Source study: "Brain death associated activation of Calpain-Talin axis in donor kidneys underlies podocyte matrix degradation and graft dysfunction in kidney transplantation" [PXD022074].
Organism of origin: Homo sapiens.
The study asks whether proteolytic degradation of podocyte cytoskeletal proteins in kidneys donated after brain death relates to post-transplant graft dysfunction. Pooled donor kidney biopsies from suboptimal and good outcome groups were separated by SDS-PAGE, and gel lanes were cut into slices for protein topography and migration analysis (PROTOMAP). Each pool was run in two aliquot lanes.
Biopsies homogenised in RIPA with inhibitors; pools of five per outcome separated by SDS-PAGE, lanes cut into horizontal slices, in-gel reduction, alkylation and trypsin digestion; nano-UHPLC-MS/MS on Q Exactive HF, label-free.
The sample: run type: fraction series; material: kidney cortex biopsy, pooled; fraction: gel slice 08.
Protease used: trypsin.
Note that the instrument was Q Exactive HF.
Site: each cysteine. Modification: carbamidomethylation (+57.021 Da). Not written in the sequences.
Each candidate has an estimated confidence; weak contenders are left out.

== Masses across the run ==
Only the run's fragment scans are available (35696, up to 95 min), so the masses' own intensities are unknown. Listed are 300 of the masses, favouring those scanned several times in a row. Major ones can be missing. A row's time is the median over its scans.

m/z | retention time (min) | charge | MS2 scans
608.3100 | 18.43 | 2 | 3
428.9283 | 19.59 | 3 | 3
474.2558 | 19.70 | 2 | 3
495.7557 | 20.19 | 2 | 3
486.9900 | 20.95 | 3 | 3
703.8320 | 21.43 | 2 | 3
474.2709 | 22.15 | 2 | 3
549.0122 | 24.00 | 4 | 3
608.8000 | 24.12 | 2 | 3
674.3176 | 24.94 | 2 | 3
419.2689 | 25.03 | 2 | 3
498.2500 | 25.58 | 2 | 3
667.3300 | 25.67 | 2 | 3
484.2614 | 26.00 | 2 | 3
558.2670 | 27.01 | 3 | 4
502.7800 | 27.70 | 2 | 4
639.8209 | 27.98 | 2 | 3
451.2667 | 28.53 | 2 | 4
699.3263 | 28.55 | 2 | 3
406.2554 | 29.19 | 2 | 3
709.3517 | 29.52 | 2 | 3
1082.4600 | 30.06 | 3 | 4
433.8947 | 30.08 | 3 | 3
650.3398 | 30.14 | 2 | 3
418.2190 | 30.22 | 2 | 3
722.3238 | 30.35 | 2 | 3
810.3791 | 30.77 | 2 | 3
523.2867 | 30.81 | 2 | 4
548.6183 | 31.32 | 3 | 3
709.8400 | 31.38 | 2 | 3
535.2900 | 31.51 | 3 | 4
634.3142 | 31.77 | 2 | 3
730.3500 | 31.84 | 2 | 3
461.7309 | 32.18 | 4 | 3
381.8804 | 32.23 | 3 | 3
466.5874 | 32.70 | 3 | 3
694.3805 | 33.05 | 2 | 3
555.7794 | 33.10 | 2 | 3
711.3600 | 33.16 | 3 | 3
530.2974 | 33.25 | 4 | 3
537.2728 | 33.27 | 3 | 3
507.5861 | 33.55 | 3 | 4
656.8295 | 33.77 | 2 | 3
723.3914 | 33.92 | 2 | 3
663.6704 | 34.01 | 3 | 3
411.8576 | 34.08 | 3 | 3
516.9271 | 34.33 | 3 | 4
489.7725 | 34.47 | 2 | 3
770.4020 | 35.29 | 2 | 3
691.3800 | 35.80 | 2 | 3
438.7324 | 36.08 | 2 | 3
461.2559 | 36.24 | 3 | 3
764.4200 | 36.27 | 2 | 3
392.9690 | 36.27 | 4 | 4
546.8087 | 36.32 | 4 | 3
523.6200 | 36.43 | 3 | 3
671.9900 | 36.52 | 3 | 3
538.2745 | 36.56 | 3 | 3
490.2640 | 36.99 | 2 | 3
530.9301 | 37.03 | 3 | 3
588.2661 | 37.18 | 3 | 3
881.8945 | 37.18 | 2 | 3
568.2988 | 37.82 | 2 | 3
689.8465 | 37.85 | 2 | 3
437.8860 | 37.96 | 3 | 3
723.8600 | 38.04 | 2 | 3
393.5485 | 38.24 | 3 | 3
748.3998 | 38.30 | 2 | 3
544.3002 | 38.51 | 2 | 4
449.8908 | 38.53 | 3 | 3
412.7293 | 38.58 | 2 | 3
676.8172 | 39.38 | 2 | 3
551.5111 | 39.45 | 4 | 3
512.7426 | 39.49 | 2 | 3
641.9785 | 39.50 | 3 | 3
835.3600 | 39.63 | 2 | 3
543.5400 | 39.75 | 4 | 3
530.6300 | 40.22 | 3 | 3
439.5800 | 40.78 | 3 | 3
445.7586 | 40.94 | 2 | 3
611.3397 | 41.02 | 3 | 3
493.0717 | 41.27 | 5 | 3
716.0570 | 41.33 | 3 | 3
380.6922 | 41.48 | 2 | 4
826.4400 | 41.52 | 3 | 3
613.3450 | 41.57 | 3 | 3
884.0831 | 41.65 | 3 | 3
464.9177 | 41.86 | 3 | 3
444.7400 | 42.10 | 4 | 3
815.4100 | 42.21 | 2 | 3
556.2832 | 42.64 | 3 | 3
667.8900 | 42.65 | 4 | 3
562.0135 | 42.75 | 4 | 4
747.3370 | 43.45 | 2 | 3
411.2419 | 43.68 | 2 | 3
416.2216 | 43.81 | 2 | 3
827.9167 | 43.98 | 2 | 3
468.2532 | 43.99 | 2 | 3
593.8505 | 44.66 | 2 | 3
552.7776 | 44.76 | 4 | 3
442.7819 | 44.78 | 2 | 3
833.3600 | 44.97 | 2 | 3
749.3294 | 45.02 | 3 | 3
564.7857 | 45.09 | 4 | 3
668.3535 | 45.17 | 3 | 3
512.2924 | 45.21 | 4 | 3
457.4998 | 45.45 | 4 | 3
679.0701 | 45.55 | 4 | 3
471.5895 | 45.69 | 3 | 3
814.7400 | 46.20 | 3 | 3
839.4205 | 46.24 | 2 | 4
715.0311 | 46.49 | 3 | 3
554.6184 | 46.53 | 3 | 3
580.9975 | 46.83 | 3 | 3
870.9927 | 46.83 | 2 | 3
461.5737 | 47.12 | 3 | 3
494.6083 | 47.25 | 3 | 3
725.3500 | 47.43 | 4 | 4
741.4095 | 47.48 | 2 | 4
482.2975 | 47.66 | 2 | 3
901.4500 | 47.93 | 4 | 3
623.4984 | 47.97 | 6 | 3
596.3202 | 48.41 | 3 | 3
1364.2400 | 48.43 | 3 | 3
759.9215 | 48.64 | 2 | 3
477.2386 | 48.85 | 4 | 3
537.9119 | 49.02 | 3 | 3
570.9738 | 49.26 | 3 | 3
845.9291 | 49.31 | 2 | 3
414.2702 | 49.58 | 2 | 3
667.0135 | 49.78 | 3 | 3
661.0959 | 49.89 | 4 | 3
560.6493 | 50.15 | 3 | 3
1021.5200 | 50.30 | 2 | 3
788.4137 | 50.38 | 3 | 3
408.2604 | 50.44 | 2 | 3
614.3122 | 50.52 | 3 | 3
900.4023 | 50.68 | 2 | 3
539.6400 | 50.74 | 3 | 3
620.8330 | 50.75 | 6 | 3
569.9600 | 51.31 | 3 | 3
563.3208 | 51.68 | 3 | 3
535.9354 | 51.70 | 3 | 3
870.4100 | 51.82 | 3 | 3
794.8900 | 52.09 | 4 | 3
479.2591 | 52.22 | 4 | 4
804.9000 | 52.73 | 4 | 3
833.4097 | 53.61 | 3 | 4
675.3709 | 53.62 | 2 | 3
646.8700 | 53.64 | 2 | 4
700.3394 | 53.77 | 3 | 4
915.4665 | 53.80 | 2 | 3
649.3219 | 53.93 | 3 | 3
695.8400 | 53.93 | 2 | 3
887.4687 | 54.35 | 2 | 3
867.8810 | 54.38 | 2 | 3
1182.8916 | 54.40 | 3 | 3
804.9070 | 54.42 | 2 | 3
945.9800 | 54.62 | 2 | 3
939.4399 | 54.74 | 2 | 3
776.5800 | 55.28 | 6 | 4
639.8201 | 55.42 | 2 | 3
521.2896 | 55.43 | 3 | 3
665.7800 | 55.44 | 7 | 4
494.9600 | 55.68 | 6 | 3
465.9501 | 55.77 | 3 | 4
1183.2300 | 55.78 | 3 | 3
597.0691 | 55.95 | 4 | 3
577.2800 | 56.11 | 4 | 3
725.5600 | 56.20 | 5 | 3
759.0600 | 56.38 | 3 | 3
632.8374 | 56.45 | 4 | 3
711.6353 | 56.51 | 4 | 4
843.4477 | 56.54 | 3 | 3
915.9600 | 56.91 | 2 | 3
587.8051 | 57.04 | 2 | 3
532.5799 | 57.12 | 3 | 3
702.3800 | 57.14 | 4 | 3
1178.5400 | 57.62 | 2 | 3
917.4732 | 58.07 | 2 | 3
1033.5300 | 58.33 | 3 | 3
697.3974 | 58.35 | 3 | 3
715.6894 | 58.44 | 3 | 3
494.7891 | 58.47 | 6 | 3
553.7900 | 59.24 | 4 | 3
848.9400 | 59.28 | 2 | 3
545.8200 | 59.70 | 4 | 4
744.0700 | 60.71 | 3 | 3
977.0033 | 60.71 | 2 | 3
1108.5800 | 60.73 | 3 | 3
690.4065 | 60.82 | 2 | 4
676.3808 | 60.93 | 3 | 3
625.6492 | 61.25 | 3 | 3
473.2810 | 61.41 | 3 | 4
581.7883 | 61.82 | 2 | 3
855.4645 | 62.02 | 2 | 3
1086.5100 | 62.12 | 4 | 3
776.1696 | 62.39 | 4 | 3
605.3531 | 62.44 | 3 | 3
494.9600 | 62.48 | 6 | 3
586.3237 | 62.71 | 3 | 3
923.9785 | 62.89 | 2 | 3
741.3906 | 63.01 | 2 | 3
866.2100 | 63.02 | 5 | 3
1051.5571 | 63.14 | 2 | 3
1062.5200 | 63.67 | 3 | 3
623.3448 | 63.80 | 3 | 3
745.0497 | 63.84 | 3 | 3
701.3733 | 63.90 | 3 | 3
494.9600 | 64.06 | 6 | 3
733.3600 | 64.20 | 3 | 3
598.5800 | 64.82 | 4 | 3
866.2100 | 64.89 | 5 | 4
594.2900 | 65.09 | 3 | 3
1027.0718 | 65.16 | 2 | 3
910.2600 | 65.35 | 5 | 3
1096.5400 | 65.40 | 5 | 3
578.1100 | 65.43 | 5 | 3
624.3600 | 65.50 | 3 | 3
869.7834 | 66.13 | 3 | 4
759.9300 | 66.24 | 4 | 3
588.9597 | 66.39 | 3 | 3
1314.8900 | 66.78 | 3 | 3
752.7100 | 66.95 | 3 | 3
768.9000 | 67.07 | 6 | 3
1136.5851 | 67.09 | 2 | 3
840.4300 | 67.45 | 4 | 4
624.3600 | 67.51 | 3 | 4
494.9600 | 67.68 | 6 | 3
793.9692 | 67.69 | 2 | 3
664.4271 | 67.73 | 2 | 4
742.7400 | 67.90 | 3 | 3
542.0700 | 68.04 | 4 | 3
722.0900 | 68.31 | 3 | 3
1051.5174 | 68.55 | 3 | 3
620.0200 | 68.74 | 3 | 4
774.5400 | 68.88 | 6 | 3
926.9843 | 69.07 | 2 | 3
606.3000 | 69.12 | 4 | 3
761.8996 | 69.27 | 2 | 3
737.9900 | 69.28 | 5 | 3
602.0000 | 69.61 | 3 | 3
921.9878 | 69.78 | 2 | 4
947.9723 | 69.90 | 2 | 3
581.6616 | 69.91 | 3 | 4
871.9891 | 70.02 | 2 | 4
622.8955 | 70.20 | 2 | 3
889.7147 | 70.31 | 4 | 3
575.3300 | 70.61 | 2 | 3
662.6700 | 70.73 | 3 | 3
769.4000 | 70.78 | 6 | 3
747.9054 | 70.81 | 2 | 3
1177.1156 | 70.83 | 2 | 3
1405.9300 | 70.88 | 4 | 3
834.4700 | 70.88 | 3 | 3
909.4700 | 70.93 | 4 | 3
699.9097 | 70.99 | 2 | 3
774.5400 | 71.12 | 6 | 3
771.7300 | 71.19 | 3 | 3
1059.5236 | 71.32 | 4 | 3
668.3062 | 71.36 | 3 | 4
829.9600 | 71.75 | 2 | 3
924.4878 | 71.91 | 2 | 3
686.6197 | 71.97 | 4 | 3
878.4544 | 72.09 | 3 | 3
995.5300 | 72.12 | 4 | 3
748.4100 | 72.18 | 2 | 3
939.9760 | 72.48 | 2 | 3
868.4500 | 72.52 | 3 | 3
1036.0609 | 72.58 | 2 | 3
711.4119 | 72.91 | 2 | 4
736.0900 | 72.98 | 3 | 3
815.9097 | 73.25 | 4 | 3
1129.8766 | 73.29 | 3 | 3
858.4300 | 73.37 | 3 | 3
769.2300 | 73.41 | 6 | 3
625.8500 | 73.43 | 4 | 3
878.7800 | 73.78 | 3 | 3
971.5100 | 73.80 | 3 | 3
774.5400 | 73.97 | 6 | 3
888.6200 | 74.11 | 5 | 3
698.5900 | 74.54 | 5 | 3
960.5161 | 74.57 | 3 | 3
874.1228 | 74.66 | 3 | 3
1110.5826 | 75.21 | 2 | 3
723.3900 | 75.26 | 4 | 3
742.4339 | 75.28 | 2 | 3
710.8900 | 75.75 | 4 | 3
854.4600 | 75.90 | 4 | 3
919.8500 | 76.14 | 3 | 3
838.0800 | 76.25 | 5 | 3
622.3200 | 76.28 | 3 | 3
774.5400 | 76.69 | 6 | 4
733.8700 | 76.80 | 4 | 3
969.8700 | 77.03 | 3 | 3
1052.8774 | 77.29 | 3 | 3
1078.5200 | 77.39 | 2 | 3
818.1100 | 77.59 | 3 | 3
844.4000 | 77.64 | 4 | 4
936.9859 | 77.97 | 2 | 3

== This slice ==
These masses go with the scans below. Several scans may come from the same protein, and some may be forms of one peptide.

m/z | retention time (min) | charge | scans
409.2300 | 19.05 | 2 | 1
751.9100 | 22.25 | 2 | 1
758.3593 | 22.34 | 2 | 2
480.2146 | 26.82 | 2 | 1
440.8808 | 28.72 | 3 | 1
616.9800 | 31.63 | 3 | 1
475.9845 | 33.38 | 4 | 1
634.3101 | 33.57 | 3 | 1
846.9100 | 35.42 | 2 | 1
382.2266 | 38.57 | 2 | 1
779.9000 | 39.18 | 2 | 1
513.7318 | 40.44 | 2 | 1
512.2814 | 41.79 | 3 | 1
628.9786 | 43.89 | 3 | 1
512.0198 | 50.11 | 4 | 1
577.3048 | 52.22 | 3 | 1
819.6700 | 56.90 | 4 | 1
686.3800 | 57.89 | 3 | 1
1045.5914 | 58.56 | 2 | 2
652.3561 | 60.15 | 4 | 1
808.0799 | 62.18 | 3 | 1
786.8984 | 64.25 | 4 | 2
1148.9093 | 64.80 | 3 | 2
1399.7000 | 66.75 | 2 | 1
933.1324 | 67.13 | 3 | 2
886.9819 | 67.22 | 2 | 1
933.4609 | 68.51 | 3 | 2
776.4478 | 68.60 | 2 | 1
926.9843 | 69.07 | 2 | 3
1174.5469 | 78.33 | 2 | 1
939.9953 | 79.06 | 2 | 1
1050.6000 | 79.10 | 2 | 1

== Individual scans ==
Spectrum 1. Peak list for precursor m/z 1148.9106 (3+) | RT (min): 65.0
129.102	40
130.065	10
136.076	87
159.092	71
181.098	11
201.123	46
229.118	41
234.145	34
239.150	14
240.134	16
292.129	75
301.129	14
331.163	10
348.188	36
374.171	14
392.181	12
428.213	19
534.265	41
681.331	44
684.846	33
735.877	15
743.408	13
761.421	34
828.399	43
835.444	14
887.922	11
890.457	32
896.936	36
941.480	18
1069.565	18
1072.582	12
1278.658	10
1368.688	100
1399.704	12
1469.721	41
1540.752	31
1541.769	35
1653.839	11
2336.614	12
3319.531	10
Putative peptide: EVYQKIETVNESWNALATPSDKLFFWNSK, 99%
Protein: Cytoplasmic aconitate hydratase (ACO1, P21399)
Fragment ions:
234.145 y2
348.188 y3
534.265 y4
681.331 y5
828.399 y6
941.480 y7
1069.565 y8
1368.688 y11
684.846 y11^2
1469.721 y12
1540.752 y13
1653.839 y14
229.118 b2
392.181 b3
761.421 b6
890.457 b7
129.102 y1-H2O
331.163 y3-NH3
374.171 b3-H2O
743.408 b6-H2O
1072.582 b9-H2O
887.922 b15-NH3^2
201.123 a2
292.129 internal YQ
301.129 internal WN
428.213 internal PSDK
136.076 imm Y
159.092 imm W

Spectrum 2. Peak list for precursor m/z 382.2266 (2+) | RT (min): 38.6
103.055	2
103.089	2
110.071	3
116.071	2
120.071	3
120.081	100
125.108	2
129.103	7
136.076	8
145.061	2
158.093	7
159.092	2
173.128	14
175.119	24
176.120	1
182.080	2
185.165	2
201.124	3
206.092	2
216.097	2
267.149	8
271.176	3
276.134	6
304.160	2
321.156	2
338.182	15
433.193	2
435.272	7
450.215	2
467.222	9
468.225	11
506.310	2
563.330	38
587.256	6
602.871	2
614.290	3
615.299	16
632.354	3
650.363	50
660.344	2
Putative peptide: LSGAFLR, 99%
Protein: Hydroxyproline dehydrogenase (PRODH2, Q9UF12)
Fragment ions:
175.119 y1
435.272 y3
506.310 y4
563.330 y5
650.363 y6
201.124 b2
158.093 y1-NH3
271.176 y2-NH3
632.354 y6-H2O
173.128 a2
145.061 internal SG
216.097 internal SGA
276.134 internal GAF
120.081 imm F

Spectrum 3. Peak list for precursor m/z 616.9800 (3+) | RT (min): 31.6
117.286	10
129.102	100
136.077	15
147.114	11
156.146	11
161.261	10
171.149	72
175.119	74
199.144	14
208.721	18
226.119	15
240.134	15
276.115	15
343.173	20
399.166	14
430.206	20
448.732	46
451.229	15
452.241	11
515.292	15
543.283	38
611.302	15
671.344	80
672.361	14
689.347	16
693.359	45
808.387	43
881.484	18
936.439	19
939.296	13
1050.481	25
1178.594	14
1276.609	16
Putative peptide: RADSLQKNQDLEFER, 99%
Protein: Cytoplasmic aconitate hydratase (ACO1, P21399)
Fragment ions:
175.119 y1
451.229 y3
226.119 y3^2
693.359 y5
808.387 y6
936.439 y7
1050.481 y8
1178.594 y9
343.173 b3
430.206 b4
543.283 b5
671.344 b6
448.732 b8-NH3^2
515.292 a5
611.302 p-NH3^3

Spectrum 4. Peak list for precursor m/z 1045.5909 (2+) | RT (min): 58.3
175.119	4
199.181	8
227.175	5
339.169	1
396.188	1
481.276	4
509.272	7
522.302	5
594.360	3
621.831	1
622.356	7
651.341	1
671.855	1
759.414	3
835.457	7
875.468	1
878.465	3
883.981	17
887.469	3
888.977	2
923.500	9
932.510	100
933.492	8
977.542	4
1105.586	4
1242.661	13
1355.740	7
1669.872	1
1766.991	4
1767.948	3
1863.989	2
Putative peptide: IIPPGSGIIHQVNLEYLAR, 99%
Protein: Cytoplasmic aconitate hydratase (ACO1, P21399)
Fragment ions:
175.119 y1
522.302 y4
651.341 y5
878.465 y7
977.542 y8
1105.586 y9
1242.661 y10
621.831 y10^2
1355.740 y11
1669.872 y15
835.457 y15^2
883.981 y16^2
1863.989 y17
932.510 y17^2
227.175 b2
622.356 b7
875.468 y16-NH3^2
923.500 y17-H2O^2
199.181 a2
594.360 a7
339.169 internal PPGS
396.188 internal PPGSG
509.272 internal PPGSGI

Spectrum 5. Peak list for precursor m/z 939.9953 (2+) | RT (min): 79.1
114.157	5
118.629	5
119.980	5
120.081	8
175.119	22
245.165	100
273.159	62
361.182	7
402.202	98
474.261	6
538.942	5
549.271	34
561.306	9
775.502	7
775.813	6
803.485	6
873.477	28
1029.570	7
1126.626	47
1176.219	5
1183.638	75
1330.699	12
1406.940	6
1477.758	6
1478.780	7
Putative peptide: (+26.02)-FVEFFGPGVAQLSIADR, 85%
Protein: Cytoplasmic aconitate hydratase (ACO1, P21399)
Fragment ions:
175.119 y1
361.182 y3
474.261 y4
561.306 y5
873.477 y8
1029.570 y10
1126.626 y11
1183.638 y12
1330.699 y13
1477.758 y14
273.159 b2
402.202 b3
549.271 b4
245.165 a2
120.081 imm F

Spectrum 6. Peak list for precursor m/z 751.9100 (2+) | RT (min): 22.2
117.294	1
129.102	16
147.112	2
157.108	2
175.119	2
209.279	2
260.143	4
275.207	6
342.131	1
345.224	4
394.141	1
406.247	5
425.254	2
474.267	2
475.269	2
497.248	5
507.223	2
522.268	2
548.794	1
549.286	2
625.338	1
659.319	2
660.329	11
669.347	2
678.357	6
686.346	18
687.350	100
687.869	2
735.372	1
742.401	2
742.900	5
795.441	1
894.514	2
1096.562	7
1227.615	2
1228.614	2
Putative peptide: RPQDKVAVSDMKK with an M+1 precursor, 99%
Protein: Cytoplasmic aconitate hydratase (ACO1, P21399)
Fragment ions:
147.112 y1
275.207 y2
406.247 y3
497.248 b4
625.338 b5
795.441 b7
894.514 b8
1096.562 b10
548.794 b10^2
1227.615 b11
678.357 b12^2
129.102 y1-H2O
669.347 b12-H2O^2
742.401 p-H2O^2
742.900 p-NH3^2
1228.614 b11 M+1

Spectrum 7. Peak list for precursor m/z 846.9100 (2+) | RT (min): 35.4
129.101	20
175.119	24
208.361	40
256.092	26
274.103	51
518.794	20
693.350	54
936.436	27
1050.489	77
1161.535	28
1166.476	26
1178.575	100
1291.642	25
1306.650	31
Compared with scan 3, the neutral mass is about 156.11 Da lighter. Recurring here: that scan's y1, y5, y7, y8 and y9.
Putative peptide: ADSLQKNQDLEFER, 99%
Protein: Cytoplasmic aconitate hydratase (ACO1, P21399)
Fragment ions:
175.119 y1
693.350 y5
936.436 y7
1050.489 y8
1178.575 y9
1306.650 y10
274.103 b3
1161.535 y9-NH3
256.092 b3-H2O

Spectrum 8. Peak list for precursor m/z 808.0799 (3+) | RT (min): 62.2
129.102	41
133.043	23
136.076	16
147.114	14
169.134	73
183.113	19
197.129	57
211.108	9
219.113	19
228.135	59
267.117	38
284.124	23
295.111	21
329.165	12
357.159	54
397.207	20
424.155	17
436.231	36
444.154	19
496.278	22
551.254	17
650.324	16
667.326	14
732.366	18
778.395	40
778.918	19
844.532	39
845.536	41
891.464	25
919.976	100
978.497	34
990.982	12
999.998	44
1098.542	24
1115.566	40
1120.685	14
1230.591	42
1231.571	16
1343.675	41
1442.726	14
Putative peptide: INPVCPADLVIDHSIQVDFNR, 99%
Protein: Cytoplasmic aconitate hydratase (ACO1, P21399)
Fragment ions:
436.231 y3
551.254 y4
650.324 y5
778.395 y6
891.464 y7
978.497 y8
1115.566 y9
1230.591 y10
1343.675 y11
1442.726 y12
919.976 y16^2
999.998 y17^2
732.366 y19^3
228.135 b2
1098.542 y9-NH3
990.982 y17-H2O^2
211.108 b2-NH3
169.134 internal PV-CO
197.129 internal PV
284.124 internal PAD
357.159 internal PVC
397.207 internal PADL
444.154 internal CPAD
496.278 internal PADLV
133.043 imm C(cam)

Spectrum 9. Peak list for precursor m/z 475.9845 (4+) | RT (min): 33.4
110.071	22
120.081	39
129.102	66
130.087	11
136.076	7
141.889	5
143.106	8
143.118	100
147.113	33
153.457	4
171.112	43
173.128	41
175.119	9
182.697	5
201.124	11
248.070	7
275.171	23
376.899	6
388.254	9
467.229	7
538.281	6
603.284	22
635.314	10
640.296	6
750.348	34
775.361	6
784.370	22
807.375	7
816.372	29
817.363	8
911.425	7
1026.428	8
Putative peptide: VAVSDM(+15.99)KKDFESCLGAK, 90%
Protein: Cytoplasmic aconitate hydratase (ACO1, P21399)
Fragment ions:
147.113 y1
275.171 y3
388.254 y4
635.314 y6
911.425 y8
816.372 y14^2
171.112 b2
129.102 y1-H2O
130.087 y1-NH3
201.124 y2-NH3
784.370 y14-CH4SO^2
143.118 a2
248.070 internal SC
120.081 imm F

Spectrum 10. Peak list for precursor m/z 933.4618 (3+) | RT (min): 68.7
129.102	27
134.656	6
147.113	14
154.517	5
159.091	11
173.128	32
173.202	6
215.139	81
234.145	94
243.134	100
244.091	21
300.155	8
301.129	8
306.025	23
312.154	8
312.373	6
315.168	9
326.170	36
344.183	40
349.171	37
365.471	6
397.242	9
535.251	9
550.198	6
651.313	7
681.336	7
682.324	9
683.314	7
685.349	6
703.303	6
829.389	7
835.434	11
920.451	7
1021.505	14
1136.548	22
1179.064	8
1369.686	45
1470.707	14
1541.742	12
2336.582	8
Putative peptide: IETVNESWNALATPSDKLFFWN(+0.98)SK, 99%
Protein: Cytoplasmic aconitate hydratase (ACO1, P21399)
Fragment ions:
147.113 y1
234.145 y2
349.171 y3
535.251 y4
682.324 y5
829.389 y6
1369.686 y11
685.349 y11^2
1470.707 y12
1541.742 y13
920.451 y16^2
243.134 b2
344.183 b3
129.102 y1-H2O
326.170 b3-H2O
215.139 a2
244.091 internal NE
301.129 internal WN
315.168 internal TVN
159.091 imm W

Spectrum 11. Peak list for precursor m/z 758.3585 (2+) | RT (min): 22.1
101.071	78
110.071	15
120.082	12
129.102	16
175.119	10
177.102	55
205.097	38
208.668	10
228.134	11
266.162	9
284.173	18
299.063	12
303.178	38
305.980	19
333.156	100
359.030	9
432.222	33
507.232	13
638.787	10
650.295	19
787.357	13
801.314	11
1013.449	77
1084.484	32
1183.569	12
Putative peptide: GFQVAPEHHNDHK, 99%
Protein: Cytoplasmic aconitate hydratase (ACO1, P21399)
Fragment ions:
284.173 y2
650.295 y5
787.357 y6
1013.449 y8
507.232 y8^2
1084.484 y9
1183.569 y10
205.097 b2
333.156 b3
432.222 b4
129.102 y1-H2O
266.162 y2-H2O
177.102 a2
228.134 internal QV
101.071 imm Q
110.071 imm H
120.082 imm F

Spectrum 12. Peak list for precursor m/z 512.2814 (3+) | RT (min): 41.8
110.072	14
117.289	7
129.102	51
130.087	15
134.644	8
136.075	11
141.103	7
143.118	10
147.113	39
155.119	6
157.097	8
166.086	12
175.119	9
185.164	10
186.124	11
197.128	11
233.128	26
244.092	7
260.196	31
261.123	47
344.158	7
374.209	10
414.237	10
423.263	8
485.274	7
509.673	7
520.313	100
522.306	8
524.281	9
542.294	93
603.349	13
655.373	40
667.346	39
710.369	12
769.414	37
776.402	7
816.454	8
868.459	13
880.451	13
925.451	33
Putative peptide: KAVDAGLNVM(+15.99)PYIK, 99%
Protein: Cytoplasmic aconitate hydratase (ACO1, P21399)
Fragment ions:
147.113 y1
260.196 y2
423.263 y3
520.313 y4
667.346 y5
880.451 y7
414.237 b4
485.274 b5
542.294 b6
655.373 b7
769.414 b8
129.102 y1-H2O
130.087 y1-NH3
603.349 y5-CH4SO
141.103 b3-H2O^2
524.281 b6-H2O
233.128 internal PY-CO
244.092 internal DAG
261.123 internal PY
374.209 internal PYI
136.075 imm Y

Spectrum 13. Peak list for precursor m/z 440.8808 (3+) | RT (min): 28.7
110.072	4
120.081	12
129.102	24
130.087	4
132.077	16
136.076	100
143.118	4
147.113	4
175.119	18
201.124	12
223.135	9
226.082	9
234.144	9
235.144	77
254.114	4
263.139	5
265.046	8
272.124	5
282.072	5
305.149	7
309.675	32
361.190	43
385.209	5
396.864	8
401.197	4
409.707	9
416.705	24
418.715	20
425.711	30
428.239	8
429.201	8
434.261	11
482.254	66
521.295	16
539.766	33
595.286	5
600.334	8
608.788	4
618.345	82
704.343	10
Putative peptide: NQDLEFERNR, 99%
Protein: Cytoplasmic aconitate hydratase (ACO1, P21399)
Fragment ions:
175.119 y1
223.135 y3^2
361.190 y5^2
425.711 y6^2
482.254 y7^2
539.766 y8^2
428.239 y3-NH3
704.343 y5-NH3
416.705 y6-H2O^2
595.286 y9-NH3^2
226.082 b2-NH3
120.081 imm F

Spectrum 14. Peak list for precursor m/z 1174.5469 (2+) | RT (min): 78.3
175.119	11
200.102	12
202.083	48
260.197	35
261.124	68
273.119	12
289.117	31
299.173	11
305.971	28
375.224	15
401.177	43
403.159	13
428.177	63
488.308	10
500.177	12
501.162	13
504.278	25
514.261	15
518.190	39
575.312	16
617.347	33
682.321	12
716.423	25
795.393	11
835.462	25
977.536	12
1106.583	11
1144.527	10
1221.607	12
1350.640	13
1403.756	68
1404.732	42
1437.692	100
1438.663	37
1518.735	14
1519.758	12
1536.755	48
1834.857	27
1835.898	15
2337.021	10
Putative peptide: (+26.02)-DFNDPSQDPDFTQVVELDLK, 35%
Protein: Cytoplasmic aconitate hydratase (ACO1, P21399), if the peptide is right
Fragment ions:
260.197 y2
375.224 y3
488.308 y4
617.347 y5
716.423 y6
1403.756 y12
289.117 b2
403.159 b3
518.190 b4
500.177 b4-H2O
501.162 b4-NH3
261.124 a2
428.177 internal DPSQ

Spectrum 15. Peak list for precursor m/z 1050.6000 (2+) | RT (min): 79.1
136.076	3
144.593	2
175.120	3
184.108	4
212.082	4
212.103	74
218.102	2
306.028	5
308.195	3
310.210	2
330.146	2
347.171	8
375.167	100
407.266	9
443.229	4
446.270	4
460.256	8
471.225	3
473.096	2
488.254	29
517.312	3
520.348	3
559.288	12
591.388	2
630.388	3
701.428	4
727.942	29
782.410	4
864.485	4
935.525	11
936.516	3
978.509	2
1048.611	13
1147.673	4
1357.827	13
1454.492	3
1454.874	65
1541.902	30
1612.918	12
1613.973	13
Putative peptide: (+26.02)-ANYLASPPLVIAYAIAGTIR, 90%
Protein: Cytoplasmic aconitate hydratase (ACO1, P21399)
Fragment ions:
175.120 y1
446.270 y4
517.312 y5
630.388 y6
701.428 y7
864.485 y8
935.525 y9
1048.611 y10
1147.673 y11
1357.827 y13
1454.874 y14
727.942 y14^2
1541.902 y15
1612.918 y16
212.103 b2
375.167 b3
488.254 b4
559.288 b5
471.225 b4-NH3
184.108 a2
347.171 a3
460.256 a4
308.195 internal PPL
310.210 internal PLV
407.266 internal PPLV
520.348 internal PPLVI
591.388 internal PPLVIA
136.076 imm Y

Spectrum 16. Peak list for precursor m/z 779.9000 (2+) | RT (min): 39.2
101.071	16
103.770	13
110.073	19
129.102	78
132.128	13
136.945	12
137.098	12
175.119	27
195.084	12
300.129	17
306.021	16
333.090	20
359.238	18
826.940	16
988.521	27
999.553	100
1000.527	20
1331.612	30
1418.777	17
Putative peptide: KVCGDPEVTVDALR, 90%
Protein: E3 ubiquitin-protein ligase HECTD3 (HECTD3, Q5T447)
Fragment ions:
175.119 y1
359.238 y3
999.553 y9
1331.612 y12

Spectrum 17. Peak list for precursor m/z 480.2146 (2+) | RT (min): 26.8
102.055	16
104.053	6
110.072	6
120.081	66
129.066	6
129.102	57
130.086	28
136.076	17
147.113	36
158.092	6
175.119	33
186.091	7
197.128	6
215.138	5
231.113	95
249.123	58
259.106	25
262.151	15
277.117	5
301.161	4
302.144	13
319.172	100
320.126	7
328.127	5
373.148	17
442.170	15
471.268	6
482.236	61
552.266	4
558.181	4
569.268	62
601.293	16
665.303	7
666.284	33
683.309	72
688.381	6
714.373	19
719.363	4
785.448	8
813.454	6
Putative peptide: EFNSYGSR, 99%
Protein: Cytoplasmic aconitate hydratase (ACO1, P21399)
Fragment ions:
175.119 y1
262.151 y2
319.172 y3
482.236 y4
569.268 y5
683.309 y6
277.117 b2
158.092 y1-NH3
301.161 y3-H2O
302.144 y3-NH3
665.303 y6-H2O
666.284 y6-NH3
259.106 b2-H2O
373.148 b3-H2O
102.055 a1
249.123 a2
120.081 imm F
136.076 imm Y

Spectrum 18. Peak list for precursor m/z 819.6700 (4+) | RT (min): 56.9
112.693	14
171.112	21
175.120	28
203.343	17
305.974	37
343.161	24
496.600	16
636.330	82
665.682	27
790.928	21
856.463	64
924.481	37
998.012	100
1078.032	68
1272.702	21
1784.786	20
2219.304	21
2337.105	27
Putative peptide: LGGDPEKINPVCPADLVIDHSIQVDFNRR with an M+1 precursor, 85%
Protein: Cytoplasmic aconitate hydratase (ACO1, P21399)
Fragment ions:
175.120 y1
636.330 y10^2
856.463 y14^2
998.012 y17^2
665.682 y17^3
1078.032 y18^2
171.112 b2
343.161 b4
924.481 b9

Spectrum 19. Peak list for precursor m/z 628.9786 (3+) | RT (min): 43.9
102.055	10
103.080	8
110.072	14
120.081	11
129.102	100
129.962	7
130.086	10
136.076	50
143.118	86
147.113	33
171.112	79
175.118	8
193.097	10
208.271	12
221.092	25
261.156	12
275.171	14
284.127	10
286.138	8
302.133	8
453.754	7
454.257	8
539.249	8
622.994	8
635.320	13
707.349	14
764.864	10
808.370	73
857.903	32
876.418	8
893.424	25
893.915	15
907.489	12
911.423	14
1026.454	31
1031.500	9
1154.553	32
Compared with scan 9, this peptide measures about 15.99 Da lighter. The peaks in common include scan 9's b2, y1, y3, y6 and y8. Moved by the same mass, divided by the ion's charge: scan 9's y14^2 to 808.370.
Putative peptide: VAVSDMKKDFESCLGAK, 99%
Protein: Cytoplasmic aconitate hydratase (ACO1, P21399)
Fragment ions:
147.113 y1
275.171 y3
635.320 y6
911.423 y8
1026.454 y9
1154.553 y10
707.349 y12^2
764.864 y13^2
808.370 y14^2
539.249 y14^3
857.903 y15^2
893.424 y16^2
171.112 b2
129.102 y1-H2O
130.086 y1-NH3
143.118 a2
302.133 internal VSD
102.055 imm E
120.081 imm F

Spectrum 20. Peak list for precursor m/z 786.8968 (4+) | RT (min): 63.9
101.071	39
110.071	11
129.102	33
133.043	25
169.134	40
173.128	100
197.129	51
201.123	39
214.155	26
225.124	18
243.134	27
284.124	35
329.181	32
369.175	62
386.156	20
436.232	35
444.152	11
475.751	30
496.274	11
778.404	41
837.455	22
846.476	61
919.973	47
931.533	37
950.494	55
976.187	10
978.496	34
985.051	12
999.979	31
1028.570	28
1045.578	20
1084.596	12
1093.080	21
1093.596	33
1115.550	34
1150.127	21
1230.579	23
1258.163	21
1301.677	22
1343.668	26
Putative peptide: (+26.02)-LGGDPEKINPVCPADLVIDHSIQVDFNR, 40%
Protein: Cytoplasmic aconitate hydratase (ACO1, P21399), if the peptide is right
Fragment ions:
436.232 y3
978.496 y8
1115.550 y9
1230.579 y10
1343.668 y11
778.404 y13^2
919.973 y16^2
999.979 y17^2
197.129 b2
369.175 b4
950.494 b9
475.751 b9^2
169.134 a2
173.128 internal SI-CO
201.123 internal SI
284.124 internal PAD
329.181 internal SIQ
444.152 internal CPAD
496.274 internal PADLV
101.071 imm Q
110.071 imm H
133.043 imm C(cam)

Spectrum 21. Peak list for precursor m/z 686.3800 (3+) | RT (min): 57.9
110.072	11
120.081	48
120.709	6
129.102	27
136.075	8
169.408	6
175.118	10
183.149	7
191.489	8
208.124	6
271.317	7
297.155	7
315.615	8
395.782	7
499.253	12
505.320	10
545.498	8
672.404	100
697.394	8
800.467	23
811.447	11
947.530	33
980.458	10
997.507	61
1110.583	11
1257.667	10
Putative peptide: QRELGLNADLFQPTSLVR, 90%
Protein: E3 ubiquitin-protein ligase HECTD3 (HECTD3, Q5T447)
Fragment ions:
175.118 y1
672.404 y6
800.467 y7
947.530 y8
697.394 b6
811.447 b7
997.507 b9
499.253 b9^2
1110.583 b10
1257.667 b11
120.081 imm F

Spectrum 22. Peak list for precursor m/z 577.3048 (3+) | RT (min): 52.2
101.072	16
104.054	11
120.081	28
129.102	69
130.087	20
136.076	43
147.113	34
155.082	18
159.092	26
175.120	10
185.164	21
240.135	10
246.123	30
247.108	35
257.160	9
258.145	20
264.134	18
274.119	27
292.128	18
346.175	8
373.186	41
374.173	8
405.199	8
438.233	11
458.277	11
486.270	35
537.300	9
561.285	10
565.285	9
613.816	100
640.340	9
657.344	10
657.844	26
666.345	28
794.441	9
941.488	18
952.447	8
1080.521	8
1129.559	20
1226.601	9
Putative peptide: QYVIPGMFKEVYQK, 99%
Protein: Cytoplasmic aconitate hydratase (ACO1, P21399)
Fragment ions:
147.113 y1
438.233 y3
537.300 y4
666.345 y5
794.441 y6
1129.559 y9
565.285 y9^2
1226.601 y10
613.816 y10^2
292.128 b2
129.102 y1-H2O
130.087 y1-NH3
257.160 y2-H2O
258.145 y2-NH3
274.119 b2-H2O
373.186 b3-H2O
374.173 b3-NH3
486.270 b4-H2O
640.340 b6-H2O
101.072 a1
264.134 a2
155.082 internal PG
561.285 internal PGMFK
104.054 imm M
120.081 imm F
136.076 imm Y

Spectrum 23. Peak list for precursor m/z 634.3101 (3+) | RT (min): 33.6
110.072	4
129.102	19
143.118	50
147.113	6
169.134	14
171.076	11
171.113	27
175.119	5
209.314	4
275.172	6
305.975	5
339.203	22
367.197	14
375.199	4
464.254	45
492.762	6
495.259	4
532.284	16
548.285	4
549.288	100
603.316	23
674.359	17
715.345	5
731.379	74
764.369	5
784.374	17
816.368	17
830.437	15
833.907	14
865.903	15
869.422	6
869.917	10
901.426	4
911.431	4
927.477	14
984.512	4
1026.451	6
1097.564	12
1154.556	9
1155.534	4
The same neutral mass as scan 9, at another charge and at about the same time. The peaks in common include scan 9's b2, y1, y3, y8 and y14^2.
Putative peptide: VAVSDM(+15.99)KKDFESCLGAK, 99%
Protein: Cytoplasmic aconitate hydratase (ACO1, P21399)
Fragment ions:
147.113 y1
275.172 y3
548.285 y5
764.369 y7
911.431 y8
1026.451 y9
1154.556 y10
715.345 y12^2
816.368 y14^2
865.903 y15^2
901.426 y16^2
171.113 b2
129.102 y1-H2O
784.374 y14-CH4SO^2
833.907 y15-CH4SO^2
339.203 b4-H2O
143.118 a2

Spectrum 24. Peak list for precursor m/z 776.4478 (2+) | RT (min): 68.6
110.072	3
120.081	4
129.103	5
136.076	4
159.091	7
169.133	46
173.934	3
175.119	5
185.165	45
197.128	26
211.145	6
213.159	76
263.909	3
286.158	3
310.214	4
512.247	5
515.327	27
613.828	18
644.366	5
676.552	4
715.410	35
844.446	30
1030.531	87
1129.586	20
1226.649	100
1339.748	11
Putative peptide: VLLPVWEAEGLGLR, 99%
Protein: E3 ubiquitin-protein ligase HECTD3 (HECTD3, Q5T447)
Fragment ions:
175.119 y1
515.327 y5
644.366 y6
715.410 y7
844.446 y8
1030.531 y9
1129.586 y10
1226.649 y11
613.828 y11^2
1339.748 y12
213.159 b2
185.165 a2
169.133 internal PV-CO
197.128 internal PV
211.145 internal LP
512.247 internal PVWE
159.091 imm W

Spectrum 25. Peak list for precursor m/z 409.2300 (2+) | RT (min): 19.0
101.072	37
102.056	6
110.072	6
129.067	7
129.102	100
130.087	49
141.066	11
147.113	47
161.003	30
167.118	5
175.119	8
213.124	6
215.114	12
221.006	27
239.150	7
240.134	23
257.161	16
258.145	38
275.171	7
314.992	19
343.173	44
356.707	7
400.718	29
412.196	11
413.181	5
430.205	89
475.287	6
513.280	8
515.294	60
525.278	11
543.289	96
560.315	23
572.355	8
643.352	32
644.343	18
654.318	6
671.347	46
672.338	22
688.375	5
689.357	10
Against scan 3, this peptide measures about 1031.47 Da lighter. Shared peaks include that scan's b3, b4, b5 and b6.
Putative peptide: RADSLQK, 95%
Protein: Cytoplasmic aconitate hydratase (ACO1, P21399)
Fragment ions:
147.113 y1
275.171 y2
475.287 y4
343.173 b3
430.205 b4
543.289 b5
671.347 b6
129.102 y1-H2O
130.087 y1-NH3
257.161 y2-H2O
258.145 y2-NH3
412.196 b4-H2O
413.181 b4-NH3
525.278 b5-H2O
654.318 b6-NH3
515.294 a5
643.352 a6
400.718 p-NH3^2
101.072 imm Q

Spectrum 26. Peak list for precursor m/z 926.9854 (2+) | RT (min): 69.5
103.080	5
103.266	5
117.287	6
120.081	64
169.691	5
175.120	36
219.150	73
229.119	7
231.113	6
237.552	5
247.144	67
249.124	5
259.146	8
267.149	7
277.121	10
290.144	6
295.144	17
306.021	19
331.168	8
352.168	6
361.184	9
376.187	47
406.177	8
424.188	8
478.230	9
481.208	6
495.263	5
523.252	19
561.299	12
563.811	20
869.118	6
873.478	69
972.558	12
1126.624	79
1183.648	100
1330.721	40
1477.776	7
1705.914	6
Relative to scan 5, the neutral mass is about 26.02 Da lighter. The peaks in common include scan 5's y1, y3, y5, y8, y11, y12, y13 and y14. Shifted by that mass: that scan's b2 to 247.144, b3 to 376.187, b4 to 523.252.
Putative peptide: FVEFFGPGVAQLSIADR, 99%
Protein: Cytoplasmic aconitate hydratase (ACO1, P21399)
Fragment ions:
175.120 y1
290.144 y2
361.184 y3
561.299 y5
873.478 y8
972.558 y9
1126.624 y11
563.811 y11^2
1183.648 y12
1330.721 y13
1477.776 y14
1705.914 y16
247.144 b2
376.187 b3
523.252 b4
219.150 a2
495.263 a4
229.119 internal VE
249.124 internal EF-CO
267.149 internal FF-CO
277.121 internal EF
295.144 internal FF
352.168 internal FFG
406.177 internal EFF-H2O
424.188 internal EFF
481.208 internal EFFG
120.081 imm F

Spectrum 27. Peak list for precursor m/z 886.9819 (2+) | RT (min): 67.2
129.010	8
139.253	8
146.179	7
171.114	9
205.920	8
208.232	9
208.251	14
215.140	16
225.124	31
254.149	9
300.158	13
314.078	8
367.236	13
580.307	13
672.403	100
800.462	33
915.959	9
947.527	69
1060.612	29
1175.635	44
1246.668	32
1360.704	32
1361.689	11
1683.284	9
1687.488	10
Compared with scan 21, the neutral mass is about 284.17 Da lighter. Recurring here: that scan's y6, y7 and y8.
Putative peptide: ELGLNADLFQPTSLVR, 99%
Protein: E3 ubiquitin-protein ligase HECTD3 (HECTD3, Q5T447)
Fragment ions:
672.403 y6
800.462 y7
947.527 y8
1060.612 y9
1175.635 y10
1246.668 y11
1360.704 y12
300.158 b3
225.124 b2-H2O
580.307 b6-H2O
215.140 a2
171.114 internal LG

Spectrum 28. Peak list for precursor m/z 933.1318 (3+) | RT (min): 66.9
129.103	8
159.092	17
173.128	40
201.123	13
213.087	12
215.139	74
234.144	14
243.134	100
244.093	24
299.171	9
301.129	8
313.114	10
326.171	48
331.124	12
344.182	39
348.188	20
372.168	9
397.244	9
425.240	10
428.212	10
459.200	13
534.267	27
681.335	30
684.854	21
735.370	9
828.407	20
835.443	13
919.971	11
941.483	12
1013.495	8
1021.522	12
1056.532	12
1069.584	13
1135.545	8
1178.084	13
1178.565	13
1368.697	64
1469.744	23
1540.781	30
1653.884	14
Compared with scan 10, this peptide measures about 0.99 Da lighter. Recurring here: that scan's b2, b3 and y2. Moved by the same mass: scan 10's y3 to 348.188, y4 to 534.267, y5 to 681.335, y6 to 828.407, y11 to 1368.697.
Putative peptide: IETVNESWNALATPSDKLFFWNSK, 99%
Protein: Cytoplasmic aconitate hydratase (ACO1, P21399)
Fragment ions:
234.144 y2
348.188 y3
534.267 y4
681.335 y5
828.407 y6
941.483 y7
1069.584 y8
1368.697 y11
684.854 y11^2
1469.744 y12
735.370 y12^2
1540.781 y13
919.971 y16^2
1056.532 y18^2
1178.084 y20^2
243.134 b2
344.182 b3
129.103 y1-H2O
326.171 b3-H2O
425.240 b4-H2O
215.139 a2
173.128 internal TV-CO
201.123 internal TV
244.093 internal NE
299.171 internal NAL
301.129 internal WN
313.114 internal NES-H2O
331.124 internal NES
372.168 internal WNA
428.212 internal PSDK
459.200 internal SWNA
159.092 imm W

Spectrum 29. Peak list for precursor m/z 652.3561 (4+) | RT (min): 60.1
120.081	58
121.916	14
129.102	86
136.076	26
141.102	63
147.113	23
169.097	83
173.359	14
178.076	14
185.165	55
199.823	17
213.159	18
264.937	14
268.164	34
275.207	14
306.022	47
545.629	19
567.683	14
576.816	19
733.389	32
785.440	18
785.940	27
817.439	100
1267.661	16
Putative peptide: VILQDFTGVPAVVDFAAM(+15.99)RDAVKK, 90%
Protein: Cytoplasmic aconitate hydratase (ACO1, P21399)
Fragment ions:
147.113 y1
275.207 y2
576.816 y10^2
1267.661 y11
733.389 y13^2
213.159 b2
817.439 b7
129.102 y1-H2O
185.165 a2
141.102 internal PA-CO
169.097 internal PA
268.164 internal VPA
120.081 imm F

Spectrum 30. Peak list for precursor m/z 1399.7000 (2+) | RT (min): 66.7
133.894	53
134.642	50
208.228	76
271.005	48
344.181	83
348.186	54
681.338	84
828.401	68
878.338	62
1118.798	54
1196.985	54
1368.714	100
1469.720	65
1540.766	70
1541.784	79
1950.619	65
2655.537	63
Putative peptide: IETVNESWNALATPSDKLFFWNSK with an M+1 precursor, 80% / IETVNESWN(+0.98)ALATPSDKLFFWNSK, 5%
Deamidation and a 13C precursor both add about 1 Da.
Protein: Cytoplasmic aconitate hydratase (ACO1, P21399)
Fragment ions under the best match:
348.186 y3
681.338 y5
828.401 y6
1368.714 y11
1469.720 y12
1540.766 y13
344.181 b3

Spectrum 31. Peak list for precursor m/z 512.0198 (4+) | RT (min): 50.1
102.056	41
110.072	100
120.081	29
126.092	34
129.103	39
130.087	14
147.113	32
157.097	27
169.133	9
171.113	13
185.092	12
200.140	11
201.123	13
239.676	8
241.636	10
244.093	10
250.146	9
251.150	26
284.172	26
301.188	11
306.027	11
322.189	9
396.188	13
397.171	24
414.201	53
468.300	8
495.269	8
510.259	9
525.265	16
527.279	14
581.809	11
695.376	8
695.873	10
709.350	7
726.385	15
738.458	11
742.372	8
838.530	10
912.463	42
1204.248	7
Putative peptide: (+42.01)-KQDIENILHWNVTQHK, 90%
Protein: Cytoplasmic aconitate hydratase (ACO1, P21399)
Fragment ions:
147.113 y1
284.172 y2
726.385 y6
912.463 y7
525.265 y8^2
581.809 y9^2
695.376 y11^2
171.113 b1
414.201 b3
527.279 b4
129.103 y1-H2O
130.087 y1-NH3
495.269 y4-H2O
709.350 y6-NH3
396.188 b3-H2O
397.171 b3-NH3
510.259 b4-NH3
201.123 internal VT
244.093 internal QD
251.150 internal LH
102.056 imm E
110.072 imm H
695.873 y11^2 M+1

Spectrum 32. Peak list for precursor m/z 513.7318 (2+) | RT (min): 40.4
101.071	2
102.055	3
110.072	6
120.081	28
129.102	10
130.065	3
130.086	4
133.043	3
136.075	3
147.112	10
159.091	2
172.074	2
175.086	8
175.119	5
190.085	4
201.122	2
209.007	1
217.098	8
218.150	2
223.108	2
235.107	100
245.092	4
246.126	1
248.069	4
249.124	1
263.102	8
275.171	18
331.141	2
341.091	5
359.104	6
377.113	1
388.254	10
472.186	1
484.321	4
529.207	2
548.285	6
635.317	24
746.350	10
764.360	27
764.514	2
Relative to scan 19, this peptide measures about 858.46 Da lighter. Shared peaks include scan 19's y1, y3 and y6.
Putative peptide: DFESCLGAK, 99%
Protein: Cytoplasmic aconitate hydratase (ACO1, P21399)
Fragment ions:
147.112 y1
218.150 y2
275.171 y3
388.254 y4
548.285 y5
635.317 y6
764.360 y7
263.102 b2
129.102 y1-H2O
130.086 y1-NH3
201.122 y2-NH3
746.350 y7-H2O
245.092 b2-H2O
235.107 a2
248.069 internal SC
331.141 internal CLG
359.104 internal ESC-H2O
377.113 internal ESC
102.055 imm E
120.081 imm F
133.043 imm C(cam)

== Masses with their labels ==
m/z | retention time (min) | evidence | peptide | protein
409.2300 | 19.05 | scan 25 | RADSLQK | ACO1
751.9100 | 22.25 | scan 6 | RPQDKVAVSDMKK with an M+1 precursor | ACO1
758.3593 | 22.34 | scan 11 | GFQVAPEHHNDHK | ACO1
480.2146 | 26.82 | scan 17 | EFNSYGSR | ACO1
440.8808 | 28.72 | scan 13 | NQDLEFERNR | ACO1
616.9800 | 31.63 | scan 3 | RADSLQKNQDLEFER | ACO1
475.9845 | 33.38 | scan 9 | VAVSDM(+15.99)KKDFESCLGAK | ACO1
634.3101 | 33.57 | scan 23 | VAVSDM(+15.99)KKDFESCLGAK | ACO1
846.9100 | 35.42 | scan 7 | ADSLQKNQDLEFER | ACO1
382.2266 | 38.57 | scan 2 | LSGAFLR | PRODH2
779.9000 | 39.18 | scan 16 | KVCGDPEVTVDALR | HECTD3
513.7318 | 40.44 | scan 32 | DFESCLGAK | ACO1
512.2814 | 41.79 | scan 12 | KAVDAGLNVM(+15.99)PYIK | ACO1
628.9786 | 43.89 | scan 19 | VAVSDMKKDFESCLGAK | ACO1
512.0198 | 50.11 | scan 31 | (+42.01)-KQDIENILHWNVTQHK | ACO1
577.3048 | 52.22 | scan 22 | QYVIPGMFKEVYQK | ACO1
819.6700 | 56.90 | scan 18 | LGGDPEKINPVCPADLVIDHSIQVDFNRR with an M+1 precursor | ACO1
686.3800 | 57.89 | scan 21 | QRELGLNADLFQPTSLVR | HECTD3
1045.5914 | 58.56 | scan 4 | IIPPGSGIIHQVNLEYLAR | ACO1
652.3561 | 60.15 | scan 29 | VILQDFTGVPAVVDFAAM(+15.99)RDAVKK | ACO1
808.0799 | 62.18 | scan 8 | INPVCPADLVIDHSIQVDFNR | ACO1
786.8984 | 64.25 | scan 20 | (+26.02)-LGGDPEKINPVCPADLVIDHSIQVDFNR (only a guess) | ACO1, if the peptide is right
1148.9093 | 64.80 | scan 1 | EVYQKIETVNESWNALATPSDKLFFWNSK | ACO1
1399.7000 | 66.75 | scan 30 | IETVNESWNALATPSDKLFFWNSK with an M+1 precursor (uncertain) | ACO1
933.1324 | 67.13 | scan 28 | IETVNESWNALATPSDKLFFWNSK | ACO1
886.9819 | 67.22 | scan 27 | ELGLNADLFQPTSLVR | HECTD3
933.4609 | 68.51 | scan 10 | IETVNESWNALATPSDKLFFWN(+0.98)SK | ACO1
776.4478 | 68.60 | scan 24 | VLLPVWEAEGLGLR | HECTD3
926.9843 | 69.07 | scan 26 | FVEFFGPGVAQLSIADR | ACO1
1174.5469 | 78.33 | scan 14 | (+26.02)-DFNDPSQDPDFTQVVELDLK (only a guess) | ACO1, if the peptide is right
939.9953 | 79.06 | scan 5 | (+26.02)-FVEFFGPGVAQLSIADR | ACO1
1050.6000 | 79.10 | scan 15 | (+26.02)-ANYLASPPLVIAYAIAGTIR | ACO1

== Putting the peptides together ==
- Scans 1, 3, 4, 5, 6, 7, 8, 9, 10, 11, 12, 13, 15, 17, 18, 19, 22, 23, 25, 26, 28, 29, 30, 31 and 32: 20 peptides of Cytoplasmic aconitate hydratase (ACO1, P21399). These scans cover residues 57-72, 83-151, 169-187, 277-293, 375-396, 401-413, 455-468, 548-567, 602-639 and 705-712 of its 889 residues. Scans 14 and 20 may belong here too.
- Scans 16, 21, 24 and 27: 4 peptides of E3 ubiquitin-protein ligase HECTD3 (HECTD3, Q5T447). These scans cover residues 61-74, 375-392 and 742-755 of its 861 residues.